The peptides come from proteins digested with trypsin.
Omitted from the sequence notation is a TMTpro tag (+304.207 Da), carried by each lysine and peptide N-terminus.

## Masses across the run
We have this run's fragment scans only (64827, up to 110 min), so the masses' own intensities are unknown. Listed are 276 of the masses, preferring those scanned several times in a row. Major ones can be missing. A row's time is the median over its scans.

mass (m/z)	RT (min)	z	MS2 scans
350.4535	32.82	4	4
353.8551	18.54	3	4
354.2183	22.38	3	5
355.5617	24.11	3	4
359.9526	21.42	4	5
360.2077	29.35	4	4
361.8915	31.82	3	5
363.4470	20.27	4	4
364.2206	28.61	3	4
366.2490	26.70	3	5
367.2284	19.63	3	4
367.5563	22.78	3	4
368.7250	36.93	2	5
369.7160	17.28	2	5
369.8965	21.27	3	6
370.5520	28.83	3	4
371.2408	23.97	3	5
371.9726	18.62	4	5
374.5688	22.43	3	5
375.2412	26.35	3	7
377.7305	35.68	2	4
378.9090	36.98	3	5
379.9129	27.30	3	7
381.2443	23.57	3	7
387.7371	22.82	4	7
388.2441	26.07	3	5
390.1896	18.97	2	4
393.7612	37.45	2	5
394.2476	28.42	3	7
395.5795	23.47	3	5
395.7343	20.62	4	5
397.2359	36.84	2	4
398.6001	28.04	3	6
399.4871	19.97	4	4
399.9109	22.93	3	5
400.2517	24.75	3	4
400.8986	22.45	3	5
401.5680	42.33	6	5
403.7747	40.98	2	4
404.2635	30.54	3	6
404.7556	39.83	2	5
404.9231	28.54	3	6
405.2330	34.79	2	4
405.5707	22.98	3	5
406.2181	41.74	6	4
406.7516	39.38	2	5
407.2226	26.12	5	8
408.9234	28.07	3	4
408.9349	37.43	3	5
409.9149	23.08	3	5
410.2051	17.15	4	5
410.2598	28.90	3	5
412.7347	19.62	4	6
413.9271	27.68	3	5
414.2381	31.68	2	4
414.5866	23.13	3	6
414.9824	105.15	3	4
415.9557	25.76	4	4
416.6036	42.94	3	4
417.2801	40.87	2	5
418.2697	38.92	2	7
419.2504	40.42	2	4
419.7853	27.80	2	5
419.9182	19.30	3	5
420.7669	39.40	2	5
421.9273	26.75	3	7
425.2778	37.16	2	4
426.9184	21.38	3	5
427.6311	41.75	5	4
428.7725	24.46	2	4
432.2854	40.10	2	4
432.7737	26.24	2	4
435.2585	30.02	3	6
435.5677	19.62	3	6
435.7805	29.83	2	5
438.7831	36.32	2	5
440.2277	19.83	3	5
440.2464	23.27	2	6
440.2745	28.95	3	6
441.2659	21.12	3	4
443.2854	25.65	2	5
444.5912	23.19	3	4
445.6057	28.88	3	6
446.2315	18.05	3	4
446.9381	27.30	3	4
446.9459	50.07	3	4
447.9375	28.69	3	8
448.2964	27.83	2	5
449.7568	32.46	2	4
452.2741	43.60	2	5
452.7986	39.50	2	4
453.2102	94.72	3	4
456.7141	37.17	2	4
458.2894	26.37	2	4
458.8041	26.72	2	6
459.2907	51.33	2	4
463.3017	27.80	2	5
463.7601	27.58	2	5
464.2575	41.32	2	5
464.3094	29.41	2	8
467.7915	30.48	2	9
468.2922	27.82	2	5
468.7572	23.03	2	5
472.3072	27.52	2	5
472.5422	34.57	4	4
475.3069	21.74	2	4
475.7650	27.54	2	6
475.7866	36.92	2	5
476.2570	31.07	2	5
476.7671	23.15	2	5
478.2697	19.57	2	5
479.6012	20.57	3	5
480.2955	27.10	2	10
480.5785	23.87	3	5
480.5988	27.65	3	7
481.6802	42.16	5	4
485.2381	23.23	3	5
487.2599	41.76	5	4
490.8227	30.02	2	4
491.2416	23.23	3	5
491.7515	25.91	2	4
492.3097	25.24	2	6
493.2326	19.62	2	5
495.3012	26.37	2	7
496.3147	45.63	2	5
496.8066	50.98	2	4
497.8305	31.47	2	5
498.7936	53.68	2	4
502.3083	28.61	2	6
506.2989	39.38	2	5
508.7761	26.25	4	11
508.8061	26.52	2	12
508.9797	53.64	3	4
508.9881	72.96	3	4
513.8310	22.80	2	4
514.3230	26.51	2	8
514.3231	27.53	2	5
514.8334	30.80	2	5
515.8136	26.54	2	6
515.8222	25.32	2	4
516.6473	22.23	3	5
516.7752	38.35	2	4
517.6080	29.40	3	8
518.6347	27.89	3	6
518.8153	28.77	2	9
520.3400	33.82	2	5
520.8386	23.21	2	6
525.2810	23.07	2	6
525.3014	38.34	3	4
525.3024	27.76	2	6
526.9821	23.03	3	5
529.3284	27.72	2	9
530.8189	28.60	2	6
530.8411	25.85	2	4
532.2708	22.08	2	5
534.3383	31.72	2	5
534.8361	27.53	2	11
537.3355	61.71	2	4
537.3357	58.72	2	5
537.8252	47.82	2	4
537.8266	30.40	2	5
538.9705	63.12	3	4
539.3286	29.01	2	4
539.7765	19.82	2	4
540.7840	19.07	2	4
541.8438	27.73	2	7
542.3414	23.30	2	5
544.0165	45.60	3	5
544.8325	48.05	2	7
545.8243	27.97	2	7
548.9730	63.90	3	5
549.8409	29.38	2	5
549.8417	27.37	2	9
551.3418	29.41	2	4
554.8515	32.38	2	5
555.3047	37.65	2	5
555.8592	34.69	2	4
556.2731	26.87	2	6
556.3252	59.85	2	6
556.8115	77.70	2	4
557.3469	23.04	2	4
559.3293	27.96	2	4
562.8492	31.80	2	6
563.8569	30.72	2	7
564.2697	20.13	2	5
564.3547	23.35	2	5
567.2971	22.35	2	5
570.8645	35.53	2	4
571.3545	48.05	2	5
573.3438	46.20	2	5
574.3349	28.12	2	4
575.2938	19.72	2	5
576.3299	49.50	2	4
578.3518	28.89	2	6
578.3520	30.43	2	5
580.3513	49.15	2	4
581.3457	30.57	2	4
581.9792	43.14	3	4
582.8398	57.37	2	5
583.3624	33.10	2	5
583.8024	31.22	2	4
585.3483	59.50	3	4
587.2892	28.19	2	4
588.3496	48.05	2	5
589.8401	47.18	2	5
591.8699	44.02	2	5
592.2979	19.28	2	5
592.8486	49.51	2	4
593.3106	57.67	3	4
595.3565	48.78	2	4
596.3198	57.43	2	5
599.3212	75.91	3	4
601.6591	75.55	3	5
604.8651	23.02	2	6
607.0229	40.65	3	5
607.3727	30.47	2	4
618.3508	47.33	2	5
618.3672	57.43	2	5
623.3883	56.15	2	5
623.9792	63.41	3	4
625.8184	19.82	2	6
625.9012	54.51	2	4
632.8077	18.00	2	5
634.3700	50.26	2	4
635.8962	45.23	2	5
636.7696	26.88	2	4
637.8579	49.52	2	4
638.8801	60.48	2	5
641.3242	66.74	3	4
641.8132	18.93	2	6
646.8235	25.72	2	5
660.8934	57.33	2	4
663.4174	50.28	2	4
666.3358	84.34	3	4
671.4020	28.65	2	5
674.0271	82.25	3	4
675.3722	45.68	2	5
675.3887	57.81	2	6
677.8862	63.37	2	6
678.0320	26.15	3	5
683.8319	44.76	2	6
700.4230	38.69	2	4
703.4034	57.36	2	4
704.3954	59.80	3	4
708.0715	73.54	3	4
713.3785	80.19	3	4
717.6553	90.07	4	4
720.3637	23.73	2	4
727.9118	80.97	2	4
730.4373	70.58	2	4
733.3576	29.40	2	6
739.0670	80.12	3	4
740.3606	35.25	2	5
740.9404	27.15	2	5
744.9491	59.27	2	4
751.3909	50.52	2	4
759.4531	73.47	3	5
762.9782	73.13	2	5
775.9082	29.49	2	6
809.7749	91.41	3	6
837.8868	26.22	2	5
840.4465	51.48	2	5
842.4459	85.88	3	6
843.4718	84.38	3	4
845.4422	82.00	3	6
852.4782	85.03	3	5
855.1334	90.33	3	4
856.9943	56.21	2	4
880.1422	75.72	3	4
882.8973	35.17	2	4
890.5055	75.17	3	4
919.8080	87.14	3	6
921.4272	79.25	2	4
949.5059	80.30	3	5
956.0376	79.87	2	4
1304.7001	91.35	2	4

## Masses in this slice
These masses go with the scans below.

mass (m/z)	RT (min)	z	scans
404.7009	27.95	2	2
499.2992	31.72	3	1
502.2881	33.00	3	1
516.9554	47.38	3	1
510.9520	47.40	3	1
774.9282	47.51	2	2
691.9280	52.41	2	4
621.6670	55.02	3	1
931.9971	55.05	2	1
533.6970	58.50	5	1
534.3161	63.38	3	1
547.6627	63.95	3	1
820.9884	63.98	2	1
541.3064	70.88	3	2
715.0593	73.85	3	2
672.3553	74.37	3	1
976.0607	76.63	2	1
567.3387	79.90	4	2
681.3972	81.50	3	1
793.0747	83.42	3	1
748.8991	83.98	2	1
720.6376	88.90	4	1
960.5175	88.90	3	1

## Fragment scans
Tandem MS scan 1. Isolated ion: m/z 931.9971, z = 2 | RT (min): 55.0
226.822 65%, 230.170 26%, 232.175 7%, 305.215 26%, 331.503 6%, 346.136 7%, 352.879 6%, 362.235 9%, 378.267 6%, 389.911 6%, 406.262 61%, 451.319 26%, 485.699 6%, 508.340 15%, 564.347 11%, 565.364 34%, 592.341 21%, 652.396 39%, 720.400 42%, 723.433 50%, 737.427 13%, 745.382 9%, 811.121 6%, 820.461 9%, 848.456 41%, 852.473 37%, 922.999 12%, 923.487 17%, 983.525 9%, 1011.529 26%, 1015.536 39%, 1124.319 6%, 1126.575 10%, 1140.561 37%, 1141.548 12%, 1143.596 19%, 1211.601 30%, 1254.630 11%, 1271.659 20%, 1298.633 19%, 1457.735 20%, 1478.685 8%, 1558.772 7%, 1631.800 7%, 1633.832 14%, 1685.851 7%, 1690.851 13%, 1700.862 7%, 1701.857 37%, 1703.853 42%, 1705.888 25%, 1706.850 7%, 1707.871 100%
Putative peptide: TWQQYEASGGK
Conf.: 0.99
Other candidates: none in contention
Fragment matches: 305.215 is intact tag | 378.267 is a1 | 406.262 is b1 | 451.319 is y1 | 508.340 is y2 | 564.347 is a2 | 565.364 is y3 | 592.341 is b2 | 652.396 is y4 | 720.400 is b3 | 723.433 is y5 | 820.461 is a4 | 848.456 is b4 | 852.473 is y6 | 922.999 is precursor-H2O^2 | 923.487 is precursor-NH3^2 | 983.525 is a5 | 1011.529 is b5 | 1015.536 is y7 | 1126.575 is y8-NH3 | 1140.561 is b6 | 1143.596 is y8 | 1211.601 is b7 | 1254.630 is y9-NH3 | 1271.659 is y9 | 1298.633 is b8 | 1457.735 is y10

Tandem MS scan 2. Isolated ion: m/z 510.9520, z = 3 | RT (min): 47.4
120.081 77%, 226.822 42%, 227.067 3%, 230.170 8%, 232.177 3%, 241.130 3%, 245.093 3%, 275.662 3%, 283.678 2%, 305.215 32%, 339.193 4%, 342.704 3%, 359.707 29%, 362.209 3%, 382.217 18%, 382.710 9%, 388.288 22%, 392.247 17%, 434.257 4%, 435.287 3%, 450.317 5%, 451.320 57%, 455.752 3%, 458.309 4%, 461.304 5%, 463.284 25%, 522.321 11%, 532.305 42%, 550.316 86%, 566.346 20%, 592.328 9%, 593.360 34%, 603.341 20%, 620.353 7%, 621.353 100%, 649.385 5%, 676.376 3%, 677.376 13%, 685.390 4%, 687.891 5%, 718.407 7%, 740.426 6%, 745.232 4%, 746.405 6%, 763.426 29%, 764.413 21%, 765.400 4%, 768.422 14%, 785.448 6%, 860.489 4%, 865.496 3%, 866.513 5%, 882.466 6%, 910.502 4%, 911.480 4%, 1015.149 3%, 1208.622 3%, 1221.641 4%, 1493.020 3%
Putative peptide: SASAFNT(-18.01)DK
Conf.: 0.90
Other candidates: none in contention
Fragment matches: 120.081 is F immonium | 283.678 is y2^2 | 305.215 is intact tag | 382.217 is y4^2 | 392.247 is b1 | 435.287 is a2 | 451.320 is y1 | 455.752 is y5^2 | 463.284 is b2 | 522.321 is a3 | 532.305 is b3-H2O | 550.316 is b3 | 566.346 is y2 | 593.360 is a4 | 603.341 is b4-H2O | 621.353 is b4 | 649.385 is y3 | 740.426 is a5 | 746.405 is y4-NH3 | 763.426 is y4 | 768.422 is b5 | 882.466 is b6 | 910.502 is y5

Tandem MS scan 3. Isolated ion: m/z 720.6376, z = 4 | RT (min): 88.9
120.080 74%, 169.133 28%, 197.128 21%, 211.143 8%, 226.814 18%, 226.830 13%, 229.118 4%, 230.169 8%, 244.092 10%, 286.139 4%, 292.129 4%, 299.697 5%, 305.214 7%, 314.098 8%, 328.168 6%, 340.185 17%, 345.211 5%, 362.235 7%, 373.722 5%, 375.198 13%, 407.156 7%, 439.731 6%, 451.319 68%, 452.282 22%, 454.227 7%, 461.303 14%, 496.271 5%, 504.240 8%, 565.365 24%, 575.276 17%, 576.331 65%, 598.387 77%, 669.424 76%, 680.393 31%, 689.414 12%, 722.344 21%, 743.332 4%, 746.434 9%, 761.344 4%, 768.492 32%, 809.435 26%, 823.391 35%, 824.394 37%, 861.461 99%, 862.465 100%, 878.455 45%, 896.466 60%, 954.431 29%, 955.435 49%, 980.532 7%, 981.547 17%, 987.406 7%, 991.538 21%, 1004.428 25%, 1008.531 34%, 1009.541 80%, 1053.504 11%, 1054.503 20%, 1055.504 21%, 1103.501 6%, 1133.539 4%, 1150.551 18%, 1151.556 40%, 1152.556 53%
Putative peptide: FLDESLPLENGSYQDVVAFK
Conf.: 0.99
Other candidates: none in contention
Fragment matches: 120.080 is F immonium | 299.697 is y2^2 | 305.214 is intact tag | 340.185 is internal-PLE | 407.156 is internal-YQD | 451.319 is y1 | 452.282 is b1 | 454.227 is internal-PLEN | 565.365 is b2 | 598.387 is y2 | 669.424 is y3 | 680.393 is b3 | 768.492 is y4 | 809.435 is b4 | 878.455 is b5-H2O | 896.466 is b5 | 991.538 is b6-H2O | 1009.541 is b6
Likely interfering peptide: GVDLGDFPVMTFAEAER/3 at m/z 720.03, with 375.198 is y3 | 461.303 is b2 | 504.240 is y4 | 575.276 is y5 | 576.331 is b3 | 689.414 is b4 | 722.344 is y6 | 746.434 is b5 | 823.391 is y7 | 861.461 is b6 | 954.431 is y8 | 1008.531 is b7 | 1053.504 is y9 | 1150.551 is y10

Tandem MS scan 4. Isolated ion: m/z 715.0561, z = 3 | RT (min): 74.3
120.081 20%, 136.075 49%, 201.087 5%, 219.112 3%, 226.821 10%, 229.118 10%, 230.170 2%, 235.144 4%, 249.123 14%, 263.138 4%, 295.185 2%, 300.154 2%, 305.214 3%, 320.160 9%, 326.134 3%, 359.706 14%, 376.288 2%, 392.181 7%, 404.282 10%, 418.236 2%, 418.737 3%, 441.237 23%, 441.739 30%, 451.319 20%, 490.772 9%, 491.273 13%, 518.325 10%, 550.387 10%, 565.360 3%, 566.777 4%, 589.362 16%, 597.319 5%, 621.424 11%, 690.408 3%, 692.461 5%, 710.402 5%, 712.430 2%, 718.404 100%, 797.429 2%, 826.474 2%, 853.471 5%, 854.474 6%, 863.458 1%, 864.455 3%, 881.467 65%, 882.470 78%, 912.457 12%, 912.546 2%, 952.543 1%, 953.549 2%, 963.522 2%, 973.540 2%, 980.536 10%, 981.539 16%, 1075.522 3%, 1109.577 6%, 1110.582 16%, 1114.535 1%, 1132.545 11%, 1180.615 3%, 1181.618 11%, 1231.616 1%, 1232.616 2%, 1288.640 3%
Putative peptide: YELSDYGVGYAAVK
Conf.: 0.99
Other candidates: none in contention
Fragment matches: 136.075 is Y immonium | 305.214 is intact tag | 451.319 is y1 | 550.387 is y2 | 597.319 is b2 | 621.424 is y3 | 692.461 is y4 | 710.402 is b3 | 797.429 is b4 | 912.457 is b5 | 912.546 is y6 | 1075.522 is b6 | 1114.535 is b7-H2O | 1132.545 is b7 | 1231.616 is b8 | 1232.616 is b8 isotope | 1288.640 is b9

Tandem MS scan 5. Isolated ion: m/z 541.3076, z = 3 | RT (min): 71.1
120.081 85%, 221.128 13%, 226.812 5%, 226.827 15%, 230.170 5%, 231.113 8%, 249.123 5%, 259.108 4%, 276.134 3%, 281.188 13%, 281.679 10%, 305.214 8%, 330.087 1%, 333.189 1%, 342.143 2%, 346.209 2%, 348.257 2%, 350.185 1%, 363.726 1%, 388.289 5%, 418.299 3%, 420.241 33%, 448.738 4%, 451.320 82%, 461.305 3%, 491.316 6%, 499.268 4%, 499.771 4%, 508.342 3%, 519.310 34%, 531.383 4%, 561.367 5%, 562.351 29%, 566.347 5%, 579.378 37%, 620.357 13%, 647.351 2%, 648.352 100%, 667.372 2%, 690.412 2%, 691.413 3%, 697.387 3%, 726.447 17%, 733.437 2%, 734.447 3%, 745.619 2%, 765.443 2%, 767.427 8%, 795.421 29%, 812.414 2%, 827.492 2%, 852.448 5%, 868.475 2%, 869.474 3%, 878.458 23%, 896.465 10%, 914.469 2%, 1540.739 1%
Putative peptide: DVEFTFQK
Conf.: 0.99
Other candidates: none in contention
Fragment matches: 120.081 is F immonium | 221.128 is internal-FT-CO | 231.113 is internal-FT-H2O | 249.123 is internal-FT | 276.134 is internal-FQ | 281.679 is y2-NH3^2 | 305.214 is intact tag | 363.726 is y3^2 | 420.241 is b1 | 451.320 is y1 | 491.316 is a2 | 519.310 is b2 | 561.367 is y2-H2O | 562.351 is y2-NH3 | 579.378 is y2 | 620.357 is a3 | 648.352 is b3 | 726.447 is y3 | 767.427 is a4 | 795.421 is b4 | 827.492 is y4 | 868.475 is a5 | 878.458 is b5-H2O | 896.465 is b5

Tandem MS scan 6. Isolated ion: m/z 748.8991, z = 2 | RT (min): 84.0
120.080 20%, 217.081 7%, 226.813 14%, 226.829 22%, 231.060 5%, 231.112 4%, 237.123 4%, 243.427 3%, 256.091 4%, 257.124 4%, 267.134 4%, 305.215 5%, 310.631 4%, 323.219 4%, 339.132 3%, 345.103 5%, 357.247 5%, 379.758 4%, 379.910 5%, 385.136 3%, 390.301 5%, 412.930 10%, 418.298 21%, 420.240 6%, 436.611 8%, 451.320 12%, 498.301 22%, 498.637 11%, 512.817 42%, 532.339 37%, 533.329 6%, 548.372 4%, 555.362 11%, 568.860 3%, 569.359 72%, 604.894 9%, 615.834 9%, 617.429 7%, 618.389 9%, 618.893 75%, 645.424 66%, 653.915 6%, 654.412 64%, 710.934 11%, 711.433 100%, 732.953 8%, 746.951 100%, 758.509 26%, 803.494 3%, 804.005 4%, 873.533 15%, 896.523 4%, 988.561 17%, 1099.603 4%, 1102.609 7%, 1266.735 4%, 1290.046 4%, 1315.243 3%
Putative peptide: INLLDDNQFT
Conf.: 0.99
Other candidates: none in contention
Fragment matches: 120.080 is F immonium | 267.134 is y2 | 305.215 is intact tag | 345.103 is internal-DDN | 390.301 is a1 | 418.298 is b1 | 532.339 is b2 | 617.429 is a3 | 645.424 is b3 | 758.509 is b4 | 873.533 is b5 | 988.561 is b6 | 1102.609 is b7

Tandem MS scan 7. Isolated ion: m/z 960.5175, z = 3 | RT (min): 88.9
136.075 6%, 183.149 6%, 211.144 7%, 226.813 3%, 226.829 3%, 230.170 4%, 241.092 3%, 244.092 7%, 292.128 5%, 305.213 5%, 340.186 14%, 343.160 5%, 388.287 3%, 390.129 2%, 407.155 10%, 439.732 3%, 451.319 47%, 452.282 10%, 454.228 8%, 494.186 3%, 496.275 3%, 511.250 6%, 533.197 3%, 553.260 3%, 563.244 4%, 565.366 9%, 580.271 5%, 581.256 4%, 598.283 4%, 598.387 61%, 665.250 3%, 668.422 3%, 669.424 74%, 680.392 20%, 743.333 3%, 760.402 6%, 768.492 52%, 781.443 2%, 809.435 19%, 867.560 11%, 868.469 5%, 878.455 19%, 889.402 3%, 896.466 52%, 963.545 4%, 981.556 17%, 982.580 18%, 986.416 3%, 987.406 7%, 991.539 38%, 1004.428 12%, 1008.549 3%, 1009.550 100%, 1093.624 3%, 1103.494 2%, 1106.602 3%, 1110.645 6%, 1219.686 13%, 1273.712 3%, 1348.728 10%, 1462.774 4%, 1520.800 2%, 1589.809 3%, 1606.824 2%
Same neutral mass as scan 3, in a different charge state and at about the same time. The peaks in common include that scan's b3, b4, b5, b6, y1, y2, y3 and y4.
Putative peptide: FLDESLPLENGSYQDVVAFK
Conf.: 0.99
Other candidates: none in contention
Fragment matches: 136.075 is Y immonium | 183.149 is internal-LP-CO | 211.144 is internal-LP | 244.092 is internal-EN | 292.128 is internal-YQ | 305.213 is intact tag | 340.186 is internal-PLE | 343.160 is internal-QDV | 407.155 is internal-YQD | 451.319 is y1 | 452.282 is b1 | 454.228 is internal-PLEN | 494.186 is internal-SYQD | 511.250 is internal-PLENG | 565.366 is b2 | 598.283 is internal-PLENGS | 598.387 is y2 | 669.424 is y3 | 680.392 is b3 | 768.492 is y4 | 781.443 is a4 | 809.435 is b4 | 867.560 is y5 | 868.469 is a5 | 878.455 is b5-H2O | 896.466 is b5 | 981.556 is a6 | 982.580 is y6 | 991.539 is b6-H2O | 1009.550 is b6 | 1093.624 is y7-NH3 | 1106.602 is b7 | 1110.645 is y7 | 1219.686 is b8 | 1273.712 is y8 | 1348.728 is b9 | 1462.774 is b10 | 1589.809 is b12-NH3 | 1606.824 is b12

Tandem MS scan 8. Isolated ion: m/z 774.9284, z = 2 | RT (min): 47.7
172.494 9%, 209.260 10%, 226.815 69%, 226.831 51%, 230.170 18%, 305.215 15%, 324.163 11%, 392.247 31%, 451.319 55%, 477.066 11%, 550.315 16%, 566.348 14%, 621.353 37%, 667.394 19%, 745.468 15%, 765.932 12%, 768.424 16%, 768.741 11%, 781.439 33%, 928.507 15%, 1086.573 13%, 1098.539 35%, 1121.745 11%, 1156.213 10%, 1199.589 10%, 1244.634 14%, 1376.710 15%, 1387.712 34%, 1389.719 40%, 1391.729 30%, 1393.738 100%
Compared with scan 2, the neutral mass is about 18.01 Da heavier. Shared peaks include that scan's b1, b3, b4, b5, y1 and y2. Moved by the same mass: that scan's y3 to 667.394, y4 to 781.439, y5 to 928.507.
Putative peptide: SASAFNTDK
Conf.: 0.99
Other candidates: none in contention
Fragment matches: 305.215 is intact tag | 392.247 is b1 | 451.319 is y1 | 550.315 is b3 | 566.348 is y2 | 621.353 is b4 | 667.394 is y3 | 765.932 is precursor-H2O^2 | 768.424 is b5 | 781.439 is y4 | 928.507 is y5 | 1086.573 is y7 | 1098.539 is b8

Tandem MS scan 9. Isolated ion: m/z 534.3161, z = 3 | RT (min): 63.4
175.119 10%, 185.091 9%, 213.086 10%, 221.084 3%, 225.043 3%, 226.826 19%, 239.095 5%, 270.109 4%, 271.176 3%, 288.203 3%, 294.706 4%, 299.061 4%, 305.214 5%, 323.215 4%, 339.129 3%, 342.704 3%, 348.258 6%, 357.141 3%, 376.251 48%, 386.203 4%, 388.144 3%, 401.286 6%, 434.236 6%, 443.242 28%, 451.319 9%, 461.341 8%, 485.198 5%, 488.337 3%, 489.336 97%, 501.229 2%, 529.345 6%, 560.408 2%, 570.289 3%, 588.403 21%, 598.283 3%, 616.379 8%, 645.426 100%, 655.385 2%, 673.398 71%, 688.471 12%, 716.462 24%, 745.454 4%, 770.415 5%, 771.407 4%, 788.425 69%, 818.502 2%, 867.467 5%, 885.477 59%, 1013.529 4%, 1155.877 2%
Putative peptide: ALVGAPDGSQIIR
Conf.: 0.99
Other candidates: none in contention
Fragment matches: 175.119 is y1 | 185.091 is internal-PD-CO | 213.086 is internal-PD | 270.109 is internal-PDG | 271.176 is y2-NH3 | 288.203 is y2 | 305.214 is intact tag | 348.258 is a1 | 357.141 is internal-PDGS | 376.251 is b1 | 386.203 is y7-NH3^2 | 388.144 is internal-DGSQ | 401.286 is y3 | 434.236 is y8-H2O^2 | 443.242 is y8^2 | 461.341 is a2 | 485.198 is internal-PDGSQ | 489.336 is b2 | 529.345 is y4 | 560.408 is a3 | 588.403 is b3 | 598.283 is internal-PDGSQI | 616.379 is y5 | 645.426 is b4 | 655.385 is y6-H2O | 673.398 is y6 | 688.471 is a5 | 716.462 is b5 | 770.415 is y7-H2O | 788.425 is y7 | 867.467 is y8-H2O | 885.477 is y8 | 1013.529 is y10

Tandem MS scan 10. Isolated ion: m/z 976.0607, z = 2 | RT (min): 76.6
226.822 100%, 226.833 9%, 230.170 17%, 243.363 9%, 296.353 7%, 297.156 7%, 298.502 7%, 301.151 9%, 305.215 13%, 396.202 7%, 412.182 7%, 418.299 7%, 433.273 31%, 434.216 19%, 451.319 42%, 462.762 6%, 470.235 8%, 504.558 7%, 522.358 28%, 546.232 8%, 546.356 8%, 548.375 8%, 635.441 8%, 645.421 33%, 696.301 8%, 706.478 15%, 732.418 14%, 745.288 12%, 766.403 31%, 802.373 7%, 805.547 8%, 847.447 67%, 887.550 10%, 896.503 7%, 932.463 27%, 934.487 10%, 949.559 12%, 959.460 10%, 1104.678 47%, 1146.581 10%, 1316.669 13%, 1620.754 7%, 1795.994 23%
Putative peptide: QLGEDPW(+15.99)VAIAK
Conf.: 0.65
Other candidates: QLGEDP(+15.99)WVAIAK (prob. 0.10)
The site of the modification is ambiguous.
Fragment matches for the leading candidate: 305.215 is intact tag | 433.273 is b1 | 451.319 is y1 | 522.358 is y2 | 546.356 is b2 | 635.441 is y3 | 706.478 is y4 | 732.418 is b4 | 805.547 is y5 | 847.447 is b5 | 1104.678 is y7 | 1146.581 is b7 | 1316.669 is b9

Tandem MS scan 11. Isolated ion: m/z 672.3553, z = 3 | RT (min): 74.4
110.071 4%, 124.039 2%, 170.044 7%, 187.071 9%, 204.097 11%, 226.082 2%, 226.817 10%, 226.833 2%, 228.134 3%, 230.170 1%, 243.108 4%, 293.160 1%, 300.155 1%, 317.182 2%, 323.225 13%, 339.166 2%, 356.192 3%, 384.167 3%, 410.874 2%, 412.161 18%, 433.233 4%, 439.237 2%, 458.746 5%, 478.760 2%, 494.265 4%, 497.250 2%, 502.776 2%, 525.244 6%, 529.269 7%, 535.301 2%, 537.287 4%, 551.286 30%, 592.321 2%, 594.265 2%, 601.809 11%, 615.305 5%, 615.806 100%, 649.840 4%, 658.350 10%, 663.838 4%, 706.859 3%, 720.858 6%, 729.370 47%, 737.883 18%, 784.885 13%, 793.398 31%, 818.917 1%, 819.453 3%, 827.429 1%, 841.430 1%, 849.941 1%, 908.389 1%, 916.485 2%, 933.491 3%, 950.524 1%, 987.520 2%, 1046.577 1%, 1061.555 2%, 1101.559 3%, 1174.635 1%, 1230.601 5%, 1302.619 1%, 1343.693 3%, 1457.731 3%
Putative peptide: not identified

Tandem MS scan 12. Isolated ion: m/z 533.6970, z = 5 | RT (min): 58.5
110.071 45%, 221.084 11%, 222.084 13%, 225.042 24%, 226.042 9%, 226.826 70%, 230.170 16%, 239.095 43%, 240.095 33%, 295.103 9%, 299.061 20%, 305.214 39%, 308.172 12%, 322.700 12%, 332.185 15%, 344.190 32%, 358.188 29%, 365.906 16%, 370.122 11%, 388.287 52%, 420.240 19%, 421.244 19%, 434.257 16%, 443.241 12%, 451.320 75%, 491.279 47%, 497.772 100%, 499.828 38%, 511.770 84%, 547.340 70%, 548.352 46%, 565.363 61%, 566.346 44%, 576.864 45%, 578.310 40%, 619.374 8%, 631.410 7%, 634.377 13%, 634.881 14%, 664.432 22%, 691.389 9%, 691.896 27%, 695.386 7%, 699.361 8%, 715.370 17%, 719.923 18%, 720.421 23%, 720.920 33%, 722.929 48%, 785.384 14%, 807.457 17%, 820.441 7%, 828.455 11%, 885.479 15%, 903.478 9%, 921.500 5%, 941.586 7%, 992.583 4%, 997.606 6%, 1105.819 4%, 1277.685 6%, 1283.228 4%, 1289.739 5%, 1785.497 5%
Putative peptide: ADSHLGHLFDDGPKDK
Conf.: 0.99
Other candidates: none in contention
Fragment matches: 110.071 is H immonium | 305.214 is intact tag | 308.172 is internal-HLG | 358.188 is b4^2 | 365.906 is y4^3 | 443.241 is b6^2 | 451.320 is y1 | 491.279 is b2 | 499.828 is y3^2 | 511.770 is b7^2 | 548.352 is y4^2 | 566.346 is y2 | 576.864 is y5^2 | 578.310 is b3 | 634.377 is y6^2 | 634.881 is y6^2 isotope | 691.896 is y7^2 | 699.361 is b10^2 | 715.370 is b4 | 785.384 is b12^2 | 828.455 is b5 | 885.479 is b6

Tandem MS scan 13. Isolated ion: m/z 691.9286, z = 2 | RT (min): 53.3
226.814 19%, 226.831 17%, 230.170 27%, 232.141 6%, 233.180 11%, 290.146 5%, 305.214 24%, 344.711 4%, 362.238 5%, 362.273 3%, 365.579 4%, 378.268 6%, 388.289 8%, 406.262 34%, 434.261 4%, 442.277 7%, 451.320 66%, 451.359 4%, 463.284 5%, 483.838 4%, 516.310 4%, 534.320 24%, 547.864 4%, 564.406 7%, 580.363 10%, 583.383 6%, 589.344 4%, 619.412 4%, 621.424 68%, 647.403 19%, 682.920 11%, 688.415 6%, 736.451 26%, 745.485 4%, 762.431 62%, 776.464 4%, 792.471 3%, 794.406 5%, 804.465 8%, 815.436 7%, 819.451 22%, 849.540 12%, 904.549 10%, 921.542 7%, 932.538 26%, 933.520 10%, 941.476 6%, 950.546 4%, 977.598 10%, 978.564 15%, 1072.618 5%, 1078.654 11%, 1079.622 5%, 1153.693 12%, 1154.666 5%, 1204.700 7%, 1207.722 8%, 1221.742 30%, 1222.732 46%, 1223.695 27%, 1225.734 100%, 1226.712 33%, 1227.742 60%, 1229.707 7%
Putative peptide: TQIDGIK
Conf.: 0.99
Other candidates: none in contention
Fragment matches: 305.214 is intact tag | 378.268 is a1 | 406.262 is b1 | 451.320 is y1 | 516.310 is b2-H2O | 534.320 is b2 | 564.406 is y2 | 619.412 is a3 | 621.424 is y3 | 647.403 is b3 | 682.920 is precursor-H2O^2 | 736.451 is y4 | 762.431 is b4 | 819.451 is b5 | 849.540 is y5 | 932.538 is b6 | 977.598 is y6

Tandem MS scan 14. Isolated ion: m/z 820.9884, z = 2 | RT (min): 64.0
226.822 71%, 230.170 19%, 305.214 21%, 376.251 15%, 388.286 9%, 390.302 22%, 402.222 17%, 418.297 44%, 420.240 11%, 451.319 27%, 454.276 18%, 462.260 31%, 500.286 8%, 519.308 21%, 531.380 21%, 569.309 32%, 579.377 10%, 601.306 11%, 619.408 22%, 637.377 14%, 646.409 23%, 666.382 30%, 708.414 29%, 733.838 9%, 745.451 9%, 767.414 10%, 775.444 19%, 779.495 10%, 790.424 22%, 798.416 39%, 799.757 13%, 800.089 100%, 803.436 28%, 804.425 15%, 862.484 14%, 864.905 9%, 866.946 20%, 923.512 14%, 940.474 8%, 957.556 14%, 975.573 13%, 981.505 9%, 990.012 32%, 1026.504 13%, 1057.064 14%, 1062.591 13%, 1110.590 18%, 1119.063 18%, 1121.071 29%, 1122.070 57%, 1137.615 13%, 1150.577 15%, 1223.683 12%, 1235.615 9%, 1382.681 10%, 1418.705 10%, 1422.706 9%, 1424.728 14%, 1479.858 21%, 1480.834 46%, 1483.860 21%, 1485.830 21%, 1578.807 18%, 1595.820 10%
Putative peptide: IIDESISQK
Conf.: 0.99
Other candidates: none in contention
Fragment matches: 305.214 is intact tag | 390.302 is a1 | 418.297 is b1 | 451.319 is y1 | 531.380 is b2 | 579.377 is y2 | 646.409 is b3 | 775.444 is b4 | 779.495 is y4 | 862.484 is b5 | 957.556 is b6-H2O | 975.573 is b6 | 1062.591 is b7 | 1110.590 is y7 | 1223.683 is y8

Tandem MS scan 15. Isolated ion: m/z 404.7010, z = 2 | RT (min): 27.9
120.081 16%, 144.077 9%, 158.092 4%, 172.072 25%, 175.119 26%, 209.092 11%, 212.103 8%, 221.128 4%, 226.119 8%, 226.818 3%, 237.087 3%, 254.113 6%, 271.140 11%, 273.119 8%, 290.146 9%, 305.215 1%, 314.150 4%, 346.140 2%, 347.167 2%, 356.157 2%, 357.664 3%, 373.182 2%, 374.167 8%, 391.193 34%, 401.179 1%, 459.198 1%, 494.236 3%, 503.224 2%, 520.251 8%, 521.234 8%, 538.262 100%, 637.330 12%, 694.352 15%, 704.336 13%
Putative peptide: unidentified

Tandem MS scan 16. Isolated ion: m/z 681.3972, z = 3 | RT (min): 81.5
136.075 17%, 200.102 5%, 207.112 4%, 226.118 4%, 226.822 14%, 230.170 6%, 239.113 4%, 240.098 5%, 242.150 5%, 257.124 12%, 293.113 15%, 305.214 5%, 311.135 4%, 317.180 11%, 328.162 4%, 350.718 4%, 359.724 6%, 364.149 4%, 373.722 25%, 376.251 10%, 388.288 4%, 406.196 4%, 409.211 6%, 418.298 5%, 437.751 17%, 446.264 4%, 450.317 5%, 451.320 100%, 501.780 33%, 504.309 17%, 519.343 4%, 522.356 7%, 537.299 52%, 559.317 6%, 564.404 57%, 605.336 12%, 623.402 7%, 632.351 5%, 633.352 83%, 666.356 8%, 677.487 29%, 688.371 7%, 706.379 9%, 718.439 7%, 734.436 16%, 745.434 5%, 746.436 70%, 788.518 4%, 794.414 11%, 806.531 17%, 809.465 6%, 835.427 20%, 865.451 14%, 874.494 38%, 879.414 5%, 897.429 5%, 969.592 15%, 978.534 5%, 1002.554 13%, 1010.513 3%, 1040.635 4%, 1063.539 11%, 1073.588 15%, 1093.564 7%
Putative peptide: AQEIQQAYELIK
Conf.: 0.99
Other candidates: none in contention
Fragment matches: 136.075 is Y immonium | 200.102 is internal-QA | 242.150 is internal-IQ | 257.124 is internal-QQ | 293.113 is internal-YE | 305.214 is intact tag | 328.162 is internal-QQA | 364.149 is internal-AYE | 376.251 is b1 | 406.196 is internal-YEL | 451.320 is y1 | 504.309 is b2 | 564.404 is y2 | 633.352 is b3 | 677.487 is y3 | 718.439 is a4 | 746.436 is b4 | 788.518 is y4-H2O | 806.531 is y4 | 874.494 is b5 | 969.592 is y5 | 1002.554 is b6 | 1040.635 is y6 | 1073.588 is b7

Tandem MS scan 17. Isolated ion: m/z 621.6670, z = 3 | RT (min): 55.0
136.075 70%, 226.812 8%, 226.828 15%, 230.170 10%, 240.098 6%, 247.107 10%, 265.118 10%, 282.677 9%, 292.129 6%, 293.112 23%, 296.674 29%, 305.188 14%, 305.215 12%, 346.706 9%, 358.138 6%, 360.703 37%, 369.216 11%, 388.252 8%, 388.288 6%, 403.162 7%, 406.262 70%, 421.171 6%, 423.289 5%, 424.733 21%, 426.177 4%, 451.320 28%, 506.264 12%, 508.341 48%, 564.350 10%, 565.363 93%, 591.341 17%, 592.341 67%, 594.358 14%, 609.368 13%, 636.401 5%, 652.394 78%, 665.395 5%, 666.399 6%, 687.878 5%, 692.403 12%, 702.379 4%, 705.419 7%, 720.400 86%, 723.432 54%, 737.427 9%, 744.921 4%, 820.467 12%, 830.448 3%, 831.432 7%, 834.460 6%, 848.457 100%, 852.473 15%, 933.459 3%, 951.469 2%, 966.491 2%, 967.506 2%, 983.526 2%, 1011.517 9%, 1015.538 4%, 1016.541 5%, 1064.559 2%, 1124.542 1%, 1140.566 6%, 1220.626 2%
The same neutral mass as scan 1, at another charge and at about the same time. The peaks in common include scan 1's b6, y1, y2, y3, y4, y5, y6 and y7.
Putative peptide: TWQQYEASGGK
Conf.: 0.99
Other candidates: none in contention
Fragment matches: 136.075 is Y immonium | 265.118 is internal-YE-CO | 292.129 is internal-QY | 293.112 is internal-YE | 305.215 is intact tag | 403.162 is internal-QYE-H2O | 406.262 is b1 | 421.171 is internal-QYE | 451.320 is y1 | 508.341 is y2 | 564.350 is a2 | 565.363 is y3 | 592.341 is b2 | 652.394 is y4 | 692.403 is a3 | 705.419 is y5-H2O | 720.400 is b3 | 723.432 is y5 | 820.467 is a4 | 830.448 is b4-H2O | 831.432 is b4-NH3 | 834.460 is y6-H2O | 848.457 is b4 | 852.473 is y6 | 983.526 is a5 | 1011.517 is b5 | 1015.538 is y7 | 1016.541 is y7 isotope | 1140.566 is b6

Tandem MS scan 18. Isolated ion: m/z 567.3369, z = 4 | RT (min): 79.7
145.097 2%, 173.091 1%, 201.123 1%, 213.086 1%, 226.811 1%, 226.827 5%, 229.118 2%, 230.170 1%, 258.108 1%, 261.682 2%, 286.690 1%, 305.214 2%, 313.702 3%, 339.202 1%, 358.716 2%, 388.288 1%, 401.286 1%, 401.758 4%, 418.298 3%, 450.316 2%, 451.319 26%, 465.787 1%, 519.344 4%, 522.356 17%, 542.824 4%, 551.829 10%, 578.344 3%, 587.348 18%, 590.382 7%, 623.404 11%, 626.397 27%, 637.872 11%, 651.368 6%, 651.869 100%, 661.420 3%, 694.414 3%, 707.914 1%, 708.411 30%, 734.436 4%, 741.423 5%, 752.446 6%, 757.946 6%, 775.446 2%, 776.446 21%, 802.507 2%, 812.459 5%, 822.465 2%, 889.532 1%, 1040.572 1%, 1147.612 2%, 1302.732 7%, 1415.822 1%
Putative peptide: RLIDQATAEIVETAK
Conf.: 0.99
Other candidates: none in contention
Fragment matches: 145.097 is internal-AT-CO | 173.091 is internal-AT | 201.123 is internal-ID-CO | 229.118 is internal-ID | 261.682 is y2^2 | 305.214 is intact tag | 401.758 is b4^2 | 451.319 is y1 | 465.787 is b5^2 | 522.356 is y2 | 542.824 is b7-H2O^2 | 551.829 is b7^2 | 578.344 is b8-H2O^2 | 587.348 is b8^2 | 623.404 is y3 | 651.869 is b9^2 | 708.411 is b10^2 | 734.436 is y4-H2O | 752.446 is y4 | 757.946 is b11^2 | 802.507 is b4 | 822.465 is b12^2 | 1302.732 is b9 | 1415.822 is b10

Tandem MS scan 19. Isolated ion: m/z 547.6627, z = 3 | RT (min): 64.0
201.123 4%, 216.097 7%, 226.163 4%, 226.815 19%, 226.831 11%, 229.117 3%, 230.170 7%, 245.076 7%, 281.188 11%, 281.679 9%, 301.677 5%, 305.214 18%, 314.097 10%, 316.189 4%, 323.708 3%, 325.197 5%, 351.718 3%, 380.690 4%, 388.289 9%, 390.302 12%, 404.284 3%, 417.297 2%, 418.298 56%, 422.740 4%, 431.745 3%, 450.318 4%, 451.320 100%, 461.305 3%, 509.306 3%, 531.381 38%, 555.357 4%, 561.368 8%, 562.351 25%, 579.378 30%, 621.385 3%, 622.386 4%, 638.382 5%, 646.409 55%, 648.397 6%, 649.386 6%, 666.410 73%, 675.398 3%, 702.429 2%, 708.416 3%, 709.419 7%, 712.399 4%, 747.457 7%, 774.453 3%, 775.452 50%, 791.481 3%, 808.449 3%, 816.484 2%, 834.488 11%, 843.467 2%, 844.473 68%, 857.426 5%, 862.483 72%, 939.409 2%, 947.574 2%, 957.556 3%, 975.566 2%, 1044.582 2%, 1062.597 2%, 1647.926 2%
The same neutral mass as scan 14, in a different charge state and at about the same time. Shared peaks include that scan's b2, b3, b4, b5, b6, b7, y1 and y2.
Putative peptide: IIDESISQK
Conf.: 0.99
Other candidates: none in contention
Fragment matches: 201.123 is internal-SI | 216.097 is internal-SQ | 226.163 is y1^2 | 229.117 is internal-ID | 245.076 is internal-DE | 281.679 is y2-NH3^2 | 305.214 is intact tag | 325.197 is y3-NH3^2 | 390.302 is a1 | 418.298 is b1 | 451.320 is y1 | 531.381 is b2 | 561.368 is y2-H2O | 562.351 is y2-NH3 | 579.378 is y2 | 646.409 is b3 | 648.397 is y3-H2O | 649.386 is y3-NH3 | 666.410 is y3 | 747.457 is a4 | 775.452 is b4 | 834.488 is a5 | 844.473 is b5-H2O | 862.483 is b5 | 947.574 is a6 | 957.556 is b6-H2O | 975.566 is b6 | 1044.582 is b7-H2O | 1062.597 is b7

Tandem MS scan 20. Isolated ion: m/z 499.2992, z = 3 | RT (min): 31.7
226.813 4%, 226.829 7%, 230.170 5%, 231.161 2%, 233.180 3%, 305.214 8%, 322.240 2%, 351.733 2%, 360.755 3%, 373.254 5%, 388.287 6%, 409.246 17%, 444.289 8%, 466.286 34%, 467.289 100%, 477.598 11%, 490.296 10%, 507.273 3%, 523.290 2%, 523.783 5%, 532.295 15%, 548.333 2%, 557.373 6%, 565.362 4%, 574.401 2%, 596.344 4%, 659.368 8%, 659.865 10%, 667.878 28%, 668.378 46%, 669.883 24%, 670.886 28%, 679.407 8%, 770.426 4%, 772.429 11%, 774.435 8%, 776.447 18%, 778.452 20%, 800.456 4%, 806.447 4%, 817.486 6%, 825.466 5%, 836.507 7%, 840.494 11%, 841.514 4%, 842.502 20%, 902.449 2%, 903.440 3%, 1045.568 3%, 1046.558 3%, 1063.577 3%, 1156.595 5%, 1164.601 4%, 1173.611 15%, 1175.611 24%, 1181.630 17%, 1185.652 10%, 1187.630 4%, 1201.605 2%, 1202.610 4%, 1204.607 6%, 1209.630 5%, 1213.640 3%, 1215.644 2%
Putative peptide: RLQDNNK
Conf.: 0.90
Other candidates: none in contention
Fragment matches: 231.161 is b1^2 | 305.214 is intact tag | 351.733 is b3^2 | 409.246 is b4^2 | 523.290 is b6^2 | 548.333 is y2-NH3 | 557.373 is b2-NH3 | 565.362 is y2 | 574.401 is b2 | 679.407 is y3 | 800.456 is b4-NH3 | 817.486 is b4 | 1045.568 is b6

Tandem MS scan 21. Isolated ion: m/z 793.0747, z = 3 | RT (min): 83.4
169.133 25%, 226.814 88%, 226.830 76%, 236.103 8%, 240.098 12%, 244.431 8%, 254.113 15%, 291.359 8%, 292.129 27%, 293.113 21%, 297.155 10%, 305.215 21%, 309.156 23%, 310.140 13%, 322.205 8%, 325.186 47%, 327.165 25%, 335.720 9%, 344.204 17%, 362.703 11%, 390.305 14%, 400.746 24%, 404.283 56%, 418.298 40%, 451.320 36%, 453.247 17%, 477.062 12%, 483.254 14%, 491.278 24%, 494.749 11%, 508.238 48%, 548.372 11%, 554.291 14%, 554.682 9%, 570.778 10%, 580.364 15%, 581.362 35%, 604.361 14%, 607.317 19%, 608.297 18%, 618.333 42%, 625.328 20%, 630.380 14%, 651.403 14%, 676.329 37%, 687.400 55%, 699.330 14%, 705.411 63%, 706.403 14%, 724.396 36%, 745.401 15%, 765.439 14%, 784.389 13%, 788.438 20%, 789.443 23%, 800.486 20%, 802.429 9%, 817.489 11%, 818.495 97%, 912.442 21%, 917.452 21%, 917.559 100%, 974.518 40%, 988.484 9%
Putative peptide: VPEGDDASTGAVWGLPQAFR
Conf.: 0.90
Other candidates: none in contention
Fragment matches: 305.215 is intact tag | 404.283 is b1 | 618.333 is y5 | 630.380 is b3 | 687.400 is b4 | 788.438 is y7 | 802.429 is b5 | 917.452 is b6 | 974.518 is y8 | 988.484 is b7

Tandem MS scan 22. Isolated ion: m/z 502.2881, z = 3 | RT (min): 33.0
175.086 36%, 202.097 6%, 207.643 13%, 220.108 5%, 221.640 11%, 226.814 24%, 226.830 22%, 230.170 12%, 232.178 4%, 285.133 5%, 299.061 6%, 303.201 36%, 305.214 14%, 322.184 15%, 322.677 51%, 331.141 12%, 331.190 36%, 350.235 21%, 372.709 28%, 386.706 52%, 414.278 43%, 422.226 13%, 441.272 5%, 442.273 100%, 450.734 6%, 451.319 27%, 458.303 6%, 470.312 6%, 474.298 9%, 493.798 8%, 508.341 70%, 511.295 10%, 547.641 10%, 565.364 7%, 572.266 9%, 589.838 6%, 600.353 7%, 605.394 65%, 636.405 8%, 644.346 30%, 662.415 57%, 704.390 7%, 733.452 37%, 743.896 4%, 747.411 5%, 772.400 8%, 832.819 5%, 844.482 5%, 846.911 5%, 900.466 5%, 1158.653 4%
Putative peptide: HW(+15.99)QAGPGK
Conf.: 0.90
Other candidates: none in contention
Fragment matches: 221.640 is b1^2 | 303.201 is y3^2 | 305.214 is intact tag | 322.677 is b2^2 | 331.141 is internal-W(+15.99)Q | 386.706 is b3^2 | 414.278 is a1 | 422.226 is b4^2 | 442.273 is b1 | 450.734 is b5^2 | 451.319 is y1 | 508.341 is y2 | 605.394 is y3 | 644.346 is b2 | 662.415 is y4 | 733.452 is y5 | 772.400 is b3 | 844.482 is y6-NH3 | 900.466 is b5

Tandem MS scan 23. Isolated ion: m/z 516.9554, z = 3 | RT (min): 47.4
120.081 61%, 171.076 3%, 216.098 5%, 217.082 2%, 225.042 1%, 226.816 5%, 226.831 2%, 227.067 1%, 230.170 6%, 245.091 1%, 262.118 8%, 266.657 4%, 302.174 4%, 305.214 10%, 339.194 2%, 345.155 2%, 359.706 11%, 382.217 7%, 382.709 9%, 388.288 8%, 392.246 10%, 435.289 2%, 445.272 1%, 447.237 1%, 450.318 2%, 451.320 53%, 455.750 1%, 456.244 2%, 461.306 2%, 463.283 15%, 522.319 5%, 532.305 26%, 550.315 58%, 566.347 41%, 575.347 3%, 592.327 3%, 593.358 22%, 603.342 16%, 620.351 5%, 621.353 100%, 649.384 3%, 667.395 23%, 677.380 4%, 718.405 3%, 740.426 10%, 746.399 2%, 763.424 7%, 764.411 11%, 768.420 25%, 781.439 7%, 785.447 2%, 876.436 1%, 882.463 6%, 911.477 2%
Same neutral mass as scan 8, at another charge and at about the same time. The peaks in common include scan 8's b1, b3, b4, b5, y1, y2, y3 and y4.
Putative peptide: SASAFNTDK
Conf.: 0.99
Other candidates: none in contention
Fragment matches: 120.081 is F immonium | 216.098 is internal-NT | 217.082 is internal-TD | 262.118 is internal-FN | 305.214 is intact tag | 382.217 is y4-H2O^2 | 382.709 is y4-NH3^2 | 392.246 is b1 | 435.289 is a2 | 445.272 is b2-H2O | 451.320 is y1 | 455.750 is y5-H2O^2 | 456.244 is y5-NH3^2 | 463.283 is b2 | 522.319 is a3 | 532.305 is b3-H2O | 550.315 is b3 | 566.347 is y2 | 593.358 is a4 | 603.342 is b4-H2O | 621.353 is b4 | 649.384 is y3-H2O | 667.395 is y3 | 740.426 is a5 | 763.424 is y4-H2O | 764.411 is y4-NH3 | 768.420 is b5 | 781.439 is y4 | 882.463 is b6 | 911.477 is y5-NH3

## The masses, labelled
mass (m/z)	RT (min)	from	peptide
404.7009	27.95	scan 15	no label
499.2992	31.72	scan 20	RLQDNNK
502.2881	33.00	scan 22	HW(+15.99)QAGPGK
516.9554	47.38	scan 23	SASAFNTDK
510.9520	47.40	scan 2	SASAFNT(-18.01)DK
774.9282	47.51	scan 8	SASAFNTDK
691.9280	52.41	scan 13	TQIDGIK
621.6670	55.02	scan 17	TWQQYEASGGK
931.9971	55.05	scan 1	TWQQYEASGGK
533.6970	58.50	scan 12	ADSHLGHLFDDGPKDK
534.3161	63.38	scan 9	ALVGAPDGSQIIR
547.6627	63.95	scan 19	IIDESISQK
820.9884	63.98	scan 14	IIDESISQK
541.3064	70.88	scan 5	DVEFTFQK
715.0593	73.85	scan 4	YELSDYGVGYAAVK
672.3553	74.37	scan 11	no label
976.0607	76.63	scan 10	QLGEDPW(+15.99)VAIAK (uncertain)
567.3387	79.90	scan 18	RLIDQATAEIVETAK
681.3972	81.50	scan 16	AQEIQQAYELIK
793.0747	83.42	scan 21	VPEGDDASTGAVWGLPQAFR
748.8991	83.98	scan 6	INLLDDNQFT
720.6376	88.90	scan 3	FLDESLPLENGSYQDVVAFK
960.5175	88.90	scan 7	FLDESLPLENGSYQDVVAFK